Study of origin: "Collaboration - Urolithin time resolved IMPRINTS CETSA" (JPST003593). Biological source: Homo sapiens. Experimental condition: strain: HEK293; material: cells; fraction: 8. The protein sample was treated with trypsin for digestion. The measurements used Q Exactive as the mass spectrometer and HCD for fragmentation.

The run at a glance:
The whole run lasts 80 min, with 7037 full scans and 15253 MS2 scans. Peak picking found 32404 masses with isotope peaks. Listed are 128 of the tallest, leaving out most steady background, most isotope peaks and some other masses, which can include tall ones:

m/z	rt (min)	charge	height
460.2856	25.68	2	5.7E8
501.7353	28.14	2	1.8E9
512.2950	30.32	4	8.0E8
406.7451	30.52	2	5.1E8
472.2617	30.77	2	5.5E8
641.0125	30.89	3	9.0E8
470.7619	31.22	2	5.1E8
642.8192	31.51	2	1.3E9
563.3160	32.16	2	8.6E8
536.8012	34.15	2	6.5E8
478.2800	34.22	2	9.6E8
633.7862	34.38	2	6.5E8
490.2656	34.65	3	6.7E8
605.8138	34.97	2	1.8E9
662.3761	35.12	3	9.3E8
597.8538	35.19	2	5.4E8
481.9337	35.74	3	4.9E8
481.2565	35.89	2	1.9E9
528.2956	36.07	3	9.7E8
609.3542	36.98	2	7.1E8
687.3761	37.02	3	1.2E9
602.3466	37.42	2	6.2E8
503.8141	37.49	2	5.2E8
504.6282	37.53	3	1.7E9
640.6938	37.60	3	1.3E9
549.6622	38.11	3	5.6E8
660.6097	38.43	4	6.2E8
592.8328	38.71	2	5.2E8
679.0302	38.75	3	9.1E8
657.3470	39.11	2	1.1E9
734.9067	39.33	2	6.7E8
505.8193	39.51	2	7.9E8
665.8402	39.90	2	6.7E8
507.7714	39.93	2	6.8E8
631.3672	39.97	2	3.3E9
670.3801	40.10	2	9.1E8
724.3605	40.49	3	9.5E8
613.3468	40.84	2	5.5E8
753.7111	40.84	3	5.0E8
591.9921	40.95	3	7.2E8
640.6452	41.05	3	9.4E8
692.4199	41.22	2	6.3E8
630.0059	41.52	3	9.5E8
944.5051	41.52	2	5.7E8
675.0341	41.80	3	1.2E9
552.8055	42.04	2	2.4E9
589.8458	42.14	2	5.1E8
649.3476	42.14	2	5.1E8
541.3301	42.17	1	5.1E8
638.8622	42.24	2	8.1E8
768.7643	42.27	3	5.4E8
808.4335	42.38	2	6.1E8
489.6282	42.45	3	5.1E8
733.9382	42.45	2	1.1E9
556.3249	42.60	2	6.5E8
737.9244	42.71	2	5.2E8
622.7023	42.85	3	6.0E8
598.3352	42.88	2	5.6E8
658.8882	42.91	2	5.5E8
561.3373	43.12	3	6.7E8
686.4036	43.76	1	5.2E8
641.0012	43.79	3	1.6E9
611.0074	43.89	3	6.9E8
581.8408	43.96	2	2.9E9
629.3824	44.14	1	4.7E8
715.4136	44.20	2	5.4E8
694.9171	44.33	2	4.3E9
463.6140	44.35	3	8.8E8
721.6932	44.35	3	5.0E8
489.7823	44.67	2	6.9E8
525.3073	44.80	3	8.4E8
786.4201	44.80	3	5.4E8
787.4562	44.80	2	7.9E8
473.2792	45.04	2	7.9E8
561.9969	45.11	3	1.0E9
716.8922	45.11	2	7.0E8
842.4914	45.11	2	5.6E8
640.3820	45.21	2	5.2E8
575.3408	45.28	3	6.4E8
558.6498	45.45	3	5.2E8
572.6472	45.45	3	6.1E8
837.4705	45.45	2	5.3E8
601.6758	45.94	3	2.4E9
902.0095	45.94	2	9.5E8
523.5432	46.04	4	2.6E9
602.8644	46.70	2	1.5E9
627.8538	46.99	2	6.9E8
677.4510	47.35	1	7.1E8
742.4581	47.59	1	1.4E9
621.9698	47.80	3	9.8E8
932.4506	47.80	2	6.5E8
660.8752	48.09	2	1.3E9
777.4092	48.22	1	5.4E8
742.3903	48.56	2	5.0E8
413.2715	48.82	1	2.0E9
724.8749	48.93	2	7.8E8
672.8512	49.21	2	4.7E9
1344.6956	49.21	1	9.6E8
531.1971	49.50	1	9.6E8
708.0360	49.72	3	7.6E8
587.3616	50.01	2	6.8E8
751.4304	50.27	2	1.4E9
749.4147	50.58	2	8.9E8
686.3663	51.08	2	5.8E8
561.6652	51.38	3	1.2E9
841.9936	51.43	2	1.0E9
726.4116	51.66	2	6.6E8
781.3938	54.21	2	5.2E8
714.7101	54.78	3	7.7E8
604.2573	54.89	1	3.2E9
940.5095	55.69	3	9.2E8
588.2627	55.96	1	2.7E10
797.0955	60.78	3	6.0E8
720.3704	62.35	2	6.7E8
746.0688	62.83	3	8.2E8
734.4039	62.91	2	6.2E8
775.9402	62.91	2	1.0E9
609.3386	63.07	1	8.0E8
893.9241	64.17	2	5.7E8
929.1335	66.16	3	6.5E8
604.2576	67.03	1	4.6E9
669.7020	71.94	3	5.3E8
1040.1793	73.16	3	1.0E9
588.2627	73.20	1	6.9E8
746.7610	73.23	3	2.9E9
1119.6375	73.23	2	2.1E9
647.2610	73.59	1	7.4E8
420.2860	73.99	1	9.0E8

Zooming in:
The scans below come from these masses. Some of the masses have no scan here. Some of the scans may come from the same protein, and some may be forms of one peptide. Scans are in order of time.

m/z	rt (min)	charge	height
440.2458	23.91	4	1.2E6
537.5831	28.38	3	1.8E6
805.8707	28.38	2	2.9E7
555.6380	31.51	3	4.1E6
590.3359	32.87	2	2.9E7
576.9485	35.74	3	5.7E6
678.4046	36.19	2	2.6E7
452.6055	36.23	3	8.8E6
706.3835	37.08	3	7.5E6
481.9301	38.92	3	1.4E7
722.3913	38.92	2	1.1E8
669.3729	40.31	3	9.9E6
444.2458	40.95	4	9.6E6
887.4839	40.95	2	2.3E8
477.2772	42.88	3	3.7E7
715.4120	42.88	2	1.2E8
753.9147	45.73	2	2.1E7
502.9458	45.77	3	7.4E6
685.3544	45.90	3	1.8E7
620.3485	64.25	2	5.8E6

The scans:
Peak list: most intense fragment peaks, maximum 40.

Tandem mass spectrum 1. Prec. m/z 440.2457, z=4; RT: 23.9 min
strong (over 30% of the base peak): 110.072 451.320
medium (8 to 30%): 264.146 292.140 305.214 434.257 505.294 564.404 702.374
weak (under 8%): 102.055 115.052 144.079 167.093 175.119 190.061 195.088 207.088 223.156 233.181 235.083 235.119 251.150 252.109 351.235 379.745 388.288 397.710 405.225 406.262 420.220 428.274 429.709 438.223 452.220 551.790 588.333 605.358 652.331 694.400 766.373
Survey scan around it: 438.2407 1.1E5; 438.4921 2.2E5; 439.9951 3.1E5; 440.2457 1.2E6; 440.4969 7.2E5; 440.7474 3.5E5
Sequence: [TMTpro]-EAM[Oxidation]NHPGHLK[TMTpro] (prob. 0.99)
Protein: Dihydrofolate reductase (DHFR, P00374)
Ions assigned:
451.320	y1
564.404	y2
351.235	y3 2+
379.745	y4 2+
428.274	y5 2+
434.257	b1
505.294	b2
652.331	b3
766.373	b4
452.220	b5 2+
588.333	b3-CH4SO
702.374	b4-CH4SO
406.262	a1
167.093	internal GH-CO
195.088	internal GH
223.156	internal HL-CO
235.119	internal HP
251.150	internal HL
252.109	internal NH
292.140	internal HPG
405.225	internal PGHL
102.055	Imm-E
110.072	Imm-H
305.214	tag ion

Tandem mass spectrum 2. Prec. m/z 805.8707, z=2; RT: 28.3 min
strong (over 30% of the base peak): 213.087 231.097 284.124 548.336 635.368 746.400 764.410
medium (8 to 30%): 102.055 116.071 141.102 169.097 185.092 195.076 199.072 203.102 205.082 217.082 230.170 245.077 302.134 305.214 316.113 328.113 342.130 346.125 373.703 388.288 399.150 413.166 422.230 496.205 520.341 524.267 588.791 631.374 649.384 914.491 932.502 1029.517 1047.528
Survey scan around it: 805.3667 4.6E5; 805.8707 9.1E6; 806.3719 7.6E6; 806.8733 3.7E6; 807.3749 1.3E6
Sequence: ESK[TMTpro]DPADETEAD (prob. 0.99)
Protein: Stathmin (STMN1, P16949)
Ions assigned:
205.082	y2
217.082	b2
649.384	b3
764.410	b4
932.502	b6
1047.528	b7
524.267	b7 2+
588.791	b8 2+
316.113	y3-H2O
199.072	b2-H2O
631.374	b3-H2O
746.400	b4-H2O
914.491	b6-H2O
1029.517	b7-H2O
102.055	a1
284.124	internal DPA
302.134	internal TEA
328.113	internal DET-H2O
346.125	internal DET
399.150	internal DPAD
413.166	internal PADE
635.368	internal SK[TMTpro]D
305.214	tag ion

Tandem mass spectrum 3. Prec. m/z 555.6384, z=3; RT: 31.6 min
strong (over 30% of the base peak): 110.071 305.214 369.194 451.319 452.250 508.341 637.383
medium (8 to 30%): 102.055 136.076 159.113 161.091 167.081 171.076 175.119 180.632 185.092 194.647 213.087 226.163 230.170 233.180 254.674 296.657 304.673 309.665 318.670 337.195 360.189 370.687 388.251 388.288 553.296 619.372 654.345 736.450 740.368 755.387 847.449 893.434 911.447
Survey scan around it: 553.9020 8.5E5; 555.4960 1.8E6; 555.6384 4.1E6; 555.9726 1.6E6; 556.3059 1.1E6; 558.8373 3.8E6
Sequence: [TMTpro]-M[Oxidation]TTTSSVEGK[TMTpro] (prob. 0.99)
Protein: Dihydrofolate reductase (DHFR, P00374) (or a close relative)
Ions assigned:
451.319	y1
226.163	y1 2+
508.341	y2
254.674	y2 2+
637.383	y3
736.450	y4
452.250	b1
553.296	b2
654.345	b3
755.387	b4
619.372	y3-H2O
911.447	b6-H2O
102.055	Imm-E
305.214	tag ion

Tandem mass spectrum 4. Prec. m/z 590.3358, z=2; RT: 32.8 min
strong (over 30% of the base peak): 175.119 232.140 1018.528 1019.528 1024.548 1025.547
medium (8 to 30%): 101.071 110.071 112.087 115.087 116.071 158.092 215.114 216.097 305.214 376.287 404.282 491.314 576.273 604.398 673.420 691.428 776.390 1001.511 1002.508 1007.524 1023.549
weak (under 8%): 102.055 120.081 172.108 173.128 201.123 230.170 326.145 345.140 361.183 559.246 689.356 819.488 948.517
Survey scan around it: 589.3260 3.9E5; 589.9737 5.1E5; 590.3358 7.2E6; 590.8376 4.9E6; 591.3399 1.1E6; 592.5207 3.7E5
Sequence: [TMTpro]-VSLSQEGR (prob. 0.99)
Protein: Cytosolic acyl coenzyme A thioester hydrolase (ACOT7, O00154)
Ions assigned:
175.119	y1
232.140	y2
361.183	y3
576.273	y5
689.356	y6
776.390	y7
404.282	b1
491.314	b2
604.398	b3
691.428	b4
819.488	b5
158.092	y1-NH3
215.114	y2-NH3
559.246	y5-NH3
673.420	b4-H2O
376.287	a1
345.140	internal SQE
101.071	Imm-Q
102.055	Imm-E
112.087	Imm-R-NH3
305.214	tag ion

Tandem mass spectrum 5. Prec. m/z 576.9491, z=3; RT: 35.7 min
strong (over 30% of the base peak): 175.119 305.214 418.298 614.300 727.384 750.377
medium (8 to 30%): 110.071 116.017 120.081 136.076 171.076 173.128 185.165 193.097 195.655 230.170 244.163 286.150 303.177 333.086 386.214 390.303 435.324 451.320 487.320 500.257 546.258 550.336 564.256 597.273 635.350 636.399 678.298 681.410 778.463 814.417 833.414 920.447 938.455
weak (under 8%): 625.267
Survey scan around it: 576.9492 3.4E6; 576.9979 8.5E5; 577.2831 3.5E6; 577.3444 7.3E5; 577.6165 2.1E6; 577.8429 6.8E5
Sequence: [TMTpro]-LC[Carbamidomethyl]GDTSLNNM[Oxidation]QR (prob. 0.99)
Protein: Importin-5 (IPO5, O00410)
Ions assigned:
175.119	y1
303.177	y2
564.256	y4
678.298	y5
418.298	b1
635.350	b3
750.377	b4
938.455	b6
286.150	y2-NH3
386.214	y3-CH4SO
500.257	y4-CH4SO
614.300	y5-CH4SO
727.384	y6-CH4SO
814.417	y7-CH4SO
833.414	b5-H2O
920.447	b6-H2O
390.303	a1
550.336	a2
333.086	internal C[Carbamidomethyl]GD
305.214	tag ion

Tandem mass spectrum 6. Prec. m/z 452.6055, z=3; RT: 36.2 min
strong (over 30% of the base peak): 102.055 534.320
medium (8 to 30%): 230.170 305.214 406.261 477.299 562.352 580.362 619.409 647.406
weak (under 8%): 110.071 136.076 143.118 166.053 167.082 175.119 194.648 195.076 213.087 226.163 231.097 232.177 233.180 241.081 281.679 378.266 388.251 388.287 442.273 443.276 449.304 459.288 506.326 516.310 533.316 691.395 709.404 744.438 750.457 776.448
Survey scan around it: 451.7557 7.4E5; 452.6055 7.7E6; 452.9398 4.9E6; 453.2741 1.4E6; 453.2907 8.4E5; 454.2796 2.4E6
Sequence: [TMTpro]-TAGLEEK[TMTpro] (prob. 0.99)
Protein: Importin-5 (IPO5, O00410)
Ions assigned:
226.163	y1 2+
580.362	y2
709.404	y3
406.261	b1
477.299	b2
534.320	b3
647.406	b4
776.448	b5
562.352	y2-H2O
281.679	y2-H2O 2+
691.395	y3-H2O
459.288	b2-H2O
516.310	b3-H2O
378.266	a1
449.304	a2
506.326	a3
619.409	a4
102.055	Imm-E
305.214	tag ion

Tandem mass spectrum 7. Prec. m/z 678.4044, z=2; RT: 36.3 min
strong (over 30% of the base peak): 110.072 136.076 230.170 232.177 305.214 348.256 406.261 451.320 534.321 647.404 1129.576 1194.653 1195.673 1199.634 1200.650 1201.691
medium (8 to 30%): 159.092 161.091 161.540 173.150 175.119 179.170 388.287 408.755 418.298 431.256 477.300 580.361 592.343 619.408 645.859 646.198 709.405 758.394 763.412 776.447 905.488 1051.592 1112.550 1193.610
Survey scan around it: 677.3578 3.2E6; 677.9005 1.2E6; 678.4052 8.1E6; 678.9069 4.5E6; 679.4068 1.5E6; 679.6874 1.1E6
Same neutral mass as scan 6, at another charge and at about the same time. The peaks in common include scan 6's b1, b2, b3, b4, b5, y2 and y3.
Sequence: [TMTpro]-TAGLEEK[TMTpro] (prob. 0.99)
Protein: Importin-5 (IPO5, O00410)
Ions assigned:
451.320	y1
580.361	y2
709.405	y3
406.261	b1
477.300	b2
534.321	b3
647.404	b4
776.447	b5
905.488	b6
431.256	y5-H2O 2+
619.408	a4
305.214	tag ion

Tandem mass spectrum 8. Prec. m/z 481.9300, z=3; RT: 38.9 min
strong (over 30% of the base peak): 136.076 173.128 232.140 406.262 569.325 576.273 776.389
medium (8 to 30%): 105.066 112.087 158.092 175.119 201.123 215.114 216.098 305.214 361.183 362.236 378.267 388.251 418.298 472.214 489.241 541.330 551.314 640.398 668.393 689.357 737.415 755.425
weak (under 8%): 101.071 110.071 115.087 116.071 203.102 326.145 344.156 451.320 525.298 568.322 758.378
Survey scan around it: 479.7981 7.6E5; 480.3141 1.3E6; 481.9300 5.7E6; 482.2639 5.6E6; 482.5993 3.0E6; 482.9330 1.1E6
Compared with scan 4, the neutral mass is about 264.11 Da heavier. Recurring here: that scan's y1, y2, y3, y5, y6 and y7. Shifted by that mass: that scan's b1 to 668.393 (b3 here), b2 to 755.425 (b4 here).
Sequence: [TMTpro]-TYVSLSQEGR (prob. 0.99)
Protein: Cytosolic acyl coenzyme A thioester hydrolase (ACOT7, O00154)
Ions assigned:
175.119	y1
232.140	y2
361.183	y3
489.241	y4
576.273	y5
689.357	y6
776.389	y7
406.262	b1
569.325	b2
668.393	b3
755.425	b4
158.092	y1-NH3
215.114	y2-NH3
344.156	y3-NH3
472.214	y4-NH3
758.378	y7-H2O
551.314	b2-H2O
737.415	b4-H2O
378.267	a1
541.330	a2
640.398	a3
173.128	internal SL-CO
201.123	internal SL
216.098	internal SQ
101.071	Imm-Q
112.087	Imm-R-NH3
136.076	Imm-Y
305.214	tag ion

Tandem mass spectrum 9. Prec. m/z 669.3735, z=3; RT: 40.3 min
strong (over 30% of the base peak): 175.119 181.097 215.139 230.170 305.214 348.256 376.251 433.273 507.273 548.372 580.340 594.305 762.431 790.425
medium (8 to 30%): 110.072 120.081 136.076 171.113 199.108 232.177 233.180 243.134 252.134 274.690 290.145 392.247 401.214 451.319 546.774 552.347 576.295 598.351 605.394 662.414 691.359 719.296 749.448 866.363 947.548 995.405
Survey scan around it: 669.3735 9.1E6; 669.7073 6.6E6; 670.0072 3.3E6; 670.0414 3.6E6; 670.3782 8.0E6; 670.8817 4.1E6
Sequence: [TMTpro]-SDSPVPTAPTSGGPK[TMTpro] (prob. 0.99)
Protein: N(6)-adenosine-methyltransferase catalytic subunit METTL3 (METTL3, Q86U44)
Ions assigned:
451.319	y1
548.372	y2
274.690	y2 2+
605.394	y3
662.414	y4
749.448	y5
947.548	y7
392.247	b1
507.273	b2
594.305	b3
691.359	b4
790.425	b5
576.295	b3-H2O
762.431	a5
305.214	tag ion

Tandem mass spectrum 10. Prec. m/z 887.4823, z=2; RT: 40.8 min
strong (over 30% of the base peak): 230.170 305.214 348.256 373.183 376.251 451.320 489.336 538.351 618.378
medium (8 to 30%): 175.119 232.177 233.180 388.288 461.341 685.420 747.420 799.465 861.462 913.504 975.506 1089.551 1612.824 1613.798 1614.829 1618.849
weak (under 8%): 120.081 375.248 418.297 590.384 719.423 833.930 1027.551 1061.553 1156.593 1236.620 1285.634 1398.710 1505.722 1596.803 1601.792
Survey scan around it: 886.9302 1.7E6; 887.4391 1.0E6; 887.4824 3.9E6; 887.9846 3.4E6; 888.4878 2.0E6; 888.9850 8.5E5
Sequence: [TMTpro]-AIEENNNFSK[TMTpro] (prob. 0.75); or [TMTpro]-ALEENNNFSK[TMTpro] (prob. 0.25)
I/L variants: identical fragment masses.
Protein: Stathmin (STMN1, P16949) (or a close relative)
Ions assigned (top candidate):
451.320	y1
538.351	y2
685.420	y3
799.465	y4
913.504	y5
1027.551	y6
1156.593	y7
1285.634	y8
1398.710	y9
376.251	b1
489.336	b2
618.378	b3
747.420	b4
861.462	b5
975.506	b6
1089.551	b7
1236.620	b8
348.256	a1
461.341	a2
590.384	a3
719.423	a4
1061.553	a7
120.081	Imm-F
305.214	tag ion

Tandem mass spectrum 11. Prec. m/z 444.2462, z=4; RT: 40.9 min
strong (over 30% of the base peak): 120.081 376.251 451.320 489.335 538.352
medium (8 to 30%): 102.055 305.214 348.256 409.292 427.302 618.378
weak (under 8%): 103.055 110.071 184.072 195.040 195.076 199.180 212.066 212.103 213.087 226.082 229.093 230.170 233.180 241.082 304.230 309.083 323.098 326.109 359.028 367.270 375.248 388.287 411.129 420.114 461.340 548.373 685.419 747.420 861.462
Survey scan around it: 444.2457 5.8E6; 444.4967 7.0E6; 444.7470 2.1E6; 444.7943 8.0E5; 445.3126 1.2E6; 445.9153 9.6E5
Sequence: [TMTpro]-AIEENNNFSK[TMTpro] (prob. 0.75); or [TMTpro]-ALEENNNFSK[TMTpro] (prob. 0.25)
I/L variants: identical fragment masses.
Protein: Stathmin (STMN1, P16949) (or a close relative)
Ions assigned (top candidate):
451.320	y1
538.352	y2
685.419	y3
376.251	b1
489.335	b2
618.378	b3
747.420	b4
861.462	b5
348.256	a1
461.340	a2
229.093	internal NN
102.055	Imm-E
120.081	Imm-F
305.214	tag ion

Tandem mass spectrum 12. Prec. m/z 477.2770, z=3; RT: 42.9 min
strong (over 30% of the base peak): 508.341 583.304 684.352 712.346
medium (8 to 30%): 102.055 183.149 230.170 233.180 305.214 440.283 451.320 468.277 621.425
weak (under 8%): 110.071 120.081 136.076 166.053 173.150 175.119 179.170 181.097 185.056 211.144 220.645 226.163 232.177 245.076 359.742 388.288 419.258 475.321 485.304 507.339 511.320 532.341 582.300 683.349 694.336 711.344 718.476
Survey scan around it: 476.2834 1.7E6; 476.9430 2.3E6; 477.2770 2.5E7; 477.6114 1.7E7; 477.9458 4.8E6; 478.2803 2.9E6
Sequence: [TMTpro]-YDEPLGK[TMTpro] (prob. 0.99)
Protein: Tubulin-folding cofactor B (TBCB, Q99426)
Ions assigned:
451.320	y1
226.163	y1 2+
508.341	y2
621.425	y3
718.476	y4
359.742	y4 2+
468.277	b1
583.304	b2
712.346	b3
694.336	b3-H2O
440.283	a1
684.352	a3
183.149	internal PL-CO
211.144	internal PL
245.076	internal DE
102.055	Imm-E
136.076	Imm-Y
305.214	tag ion

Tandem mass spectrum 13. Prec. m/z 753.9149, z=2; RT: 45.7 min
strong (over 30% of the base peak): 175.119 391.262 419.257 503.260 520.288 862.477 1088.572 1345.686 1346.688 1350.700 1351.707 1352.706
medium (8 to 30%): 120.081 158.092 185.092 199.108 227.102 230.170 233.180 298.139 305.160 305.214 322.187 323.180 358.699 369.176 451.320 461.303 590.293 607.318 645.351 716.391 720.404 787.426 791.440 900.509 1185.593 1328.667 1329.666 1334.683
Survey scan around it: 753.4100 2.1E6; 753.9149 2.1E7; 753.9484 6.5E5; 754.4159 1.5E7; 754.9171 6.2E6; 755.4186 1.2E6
Sequence: [TMTpro]-NPEAALSPTFR (prob. 0.99)
Protein: N(6)-adenosine-methyltransferase catalytic subunit METTL3 (METTL3, Q86U44)
Ions assigned:
175.119	y1
322.187	y2
520.288	y4
607.318	y5
720.404	y6
791.440	y7
862.477	y8
1088.572	y10
419.257	b1
645.351	b3
716.391	b4
787.426	b5
900.509	b6
158.092	y1-NH3
305.160	y2-NH3
503.260	y4-NH3
590.293	y5-NH3
391.262	a1
185.092	internal SP
199.108	internal PT
227.102	internal PE
298.139	internal PEA
369.176	internal PEAA
120.081	Imm-F
305.214	tag ion

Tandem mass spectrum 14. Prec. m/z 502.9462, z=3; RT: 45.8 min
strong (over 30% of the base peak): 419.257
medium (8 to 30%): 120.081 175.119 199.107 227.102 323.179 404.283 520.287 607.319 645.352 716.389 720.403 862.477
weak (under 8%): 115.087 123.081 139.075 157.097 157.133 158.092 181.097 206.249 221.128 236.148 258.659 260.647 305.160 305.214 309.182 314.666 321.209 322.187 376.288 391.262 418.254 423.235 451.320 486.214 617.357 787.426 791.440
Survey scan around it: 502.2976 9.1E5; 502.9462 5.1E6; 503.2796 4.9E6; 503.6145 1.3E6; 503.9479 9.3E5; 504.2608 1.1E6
Same neutral mass as scan 13, at another charge and at about the same time. The peaks in common include scan 13's b5, y1, y2, y4, y5, y6, y7 and y8.
Sequence: [TMTpro]-NPEAALSPTFR (prob. 0.99)
Protein: N(6)-adenosine-methyltransferase catalytic subunit METTL3 (METTL3, Q86U44)
Ions assigned:
175.119	y1
322.187	y2
423.235	y3
520.287	y4
260.647	y4 2+
607.319	y5
720.403	y6
791.440	y7
862.477	y8
419.257	b1
645.352	b3
716.389	b4
787.426	b5
158.092	y1-NH3
305.160	y2-NH3
391.262	a1
617.357	a3
181.097	internal PT-H2O
199.107	internal PT
227.102	internal PE
120.081	Imm-F
305.214	tag ion

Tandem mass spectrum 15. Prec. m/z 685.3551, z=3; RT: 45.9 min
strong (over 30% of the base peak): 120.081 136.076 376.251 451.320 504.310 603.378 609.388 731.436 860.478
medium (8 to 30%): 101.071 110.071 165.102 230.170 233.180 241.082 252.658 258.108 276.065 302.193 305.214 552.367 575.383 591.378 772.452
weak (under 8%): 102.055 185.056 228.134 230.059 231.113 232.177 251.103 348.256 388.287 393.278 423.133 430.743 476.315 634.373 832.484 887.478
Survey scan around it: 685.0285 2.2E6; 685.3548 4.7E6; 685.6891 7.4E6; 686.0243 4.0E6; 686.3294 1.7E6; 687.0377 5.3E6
Sequence: [TMTpro]-AQVQEFC[Carbamidomethyl]DYGTK[TMTpro] (prob. 0.99)
Protein: N(6)-adenosine-methyltransferase catalytic subunit METTL3 (METTL3, Q86U44)
Ions assigned:
451.320	y1
552.367	y2
609.388	y3
772.452	y4
887.478	y5
376.251	b1
504.310	b2
603.378	b3
731.436	b4
860.478	b5
591.378	y3-H2O
348.256	a1
476.315	a2
575.383	a3
832.484	a5
228.134	internal QV
258.108	internal QE
276.065	internal C[Carbamidomethyl]D
423.133	internal FC[Carbamidomethyl]D
101.071	Imm-Q
102.055	Imm-E
120.081	Imm-F
136.076	Imm-Y
305.214	tag ion

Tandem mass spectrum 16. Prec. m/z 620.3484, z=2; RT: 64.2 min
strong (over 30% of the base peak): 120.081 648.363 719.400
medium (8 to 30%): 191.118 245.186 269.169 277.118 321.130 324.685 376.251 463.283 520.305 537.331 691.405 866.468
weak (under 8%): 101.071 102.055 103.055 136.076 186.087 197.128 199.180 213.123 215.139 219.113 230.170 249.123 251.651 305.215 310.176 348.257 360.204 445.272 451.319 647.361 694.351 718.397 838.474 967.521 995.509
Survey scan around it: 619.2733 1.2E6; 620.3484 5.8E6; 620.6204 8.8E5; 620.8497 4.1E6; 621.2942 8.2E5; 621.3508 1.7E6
Sequence: [TMTpro]-ASGQAFELI (prob. 0.99)
Protein: Stathmin (STMN1, P16949) (or a close relative)
Ions assigned:
245.186	y2
376.251	b1
463.283	b2
520.305	b3
648.363	b4
719.400	b5
866.468	b6
995.509	b7
445.272	b2-H2O
348.257	a1
691.405	a5
838.474	a6
967.521	a7
186.087	internal GQ
191.118	internal AF-CO
219.113	internal AF
249.123	internal FE-CO
277.118	internal FE
101.071	Imm-Q
102.055	Imm-E
120.081	Imm-F
305.215	tag ion

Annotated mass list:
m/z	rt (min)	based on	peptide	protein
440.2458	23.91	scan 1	[TMTpro]-EAM[Oxidation]NHPGHLK[TMTpro]	DHFR
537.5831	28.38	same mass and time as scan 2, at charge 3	ESK[TMTpro]DPADETEAD	STMN1
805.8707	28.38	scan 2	ESK[TMTpro]DPADETEAD	STMN1
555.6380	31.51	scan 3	[TMTpro]-M[Oxidation]TTTSSVEGK[TMTpro]	DHFR (or a close relative)
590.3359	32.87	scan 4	[TMTpro]-VSLSQEGR	ACOT7
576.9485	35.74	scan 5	[TMTpro]-LC[Carbamidomethyl]GDTSLNNM[Oxidation]QR	IPO5
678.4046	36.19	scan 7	[TMTpro]-TAGLEEK[TMTpro]	IPO5
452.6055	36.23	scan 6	[TMTpro]-TAGLEEK[TMTpro]	IPO5
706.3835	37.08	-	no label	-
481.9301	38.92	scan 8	[TMTpro]-TYVSLSQEGR	ACOT7
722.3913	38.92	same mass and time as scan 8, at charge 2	[TMTpro]-TYVSLSQEGR	ACOT7
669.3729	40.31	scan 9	[TMTpro]-SDSPVPTAPTSGGPK[TMTpro]	METTL3
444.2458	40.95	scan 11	[TMTpro]-AIEENNNFSK[TMTpro] (I or L uncertain)	STMN1 (or a close relative)
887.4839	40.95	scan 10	[TMTpro]-AIEENNNFSK[TMTpro] (I or L uncertain)	STMN1 (or a close relative)
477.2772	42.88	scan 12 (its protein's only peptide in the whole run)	[TMTpro]-YDEPLGK[TMTpro]	TBCB (rests on one peptide)
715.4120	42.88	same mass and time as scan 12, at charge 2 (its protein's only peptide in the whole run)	[TMTpro]-YDEPLGK[TMTpro]	TBCB (rests on one peptide)
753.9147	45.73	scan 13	[TMTpro]-NPEAALSPTFR	METTL3
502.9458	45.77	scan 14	[TMTpro]-NPEAALSPTFR	METTL3
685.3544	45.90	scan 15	[TMTpro]-AQVQEFC[Carbamidomethyl]DYGTK[TMTpro]	METTL3
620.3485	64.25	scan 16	[TMTpro]-ASGQAFELI	STMN1 (or a close relative)

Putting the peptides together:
- Scans 1 and 3: 2 peptides of Dihydrofolate reductase (DHFR, P00374). These scans cover residues 38-47 and 124-133 of its 187 residues. 1 of the peptides could also come from a close relative.
- Scans 2, 10, 11 and 16: 3 peptides of Stathmin (STMN1, P16949). These scans cover residues 15-23, 86-95 and 138-149 of its 149 residues. 2 of the peptides could also come from a close relative.
- Scans 4 and 8: 2 peptides of Cytosolic acyl coenzyme A thioester hydrolase (ACOT7, O00154). These scans cover residues 331-340 of its 380 residues.
- Scans 5, 6 and 7: 2 peptides of Importin-5 (IPO5, O00410). These scans cover residues 265-276 and 672-678 of its 1097 residues.
- Scans 9, 13, 14 and 15: 3 peptides of N(6)-adenosine-methyltransferase catalytic subunit METTL3 (METTL3, Q86U44). These scans cover residues 37-62 and 270-281 of its 580 residues.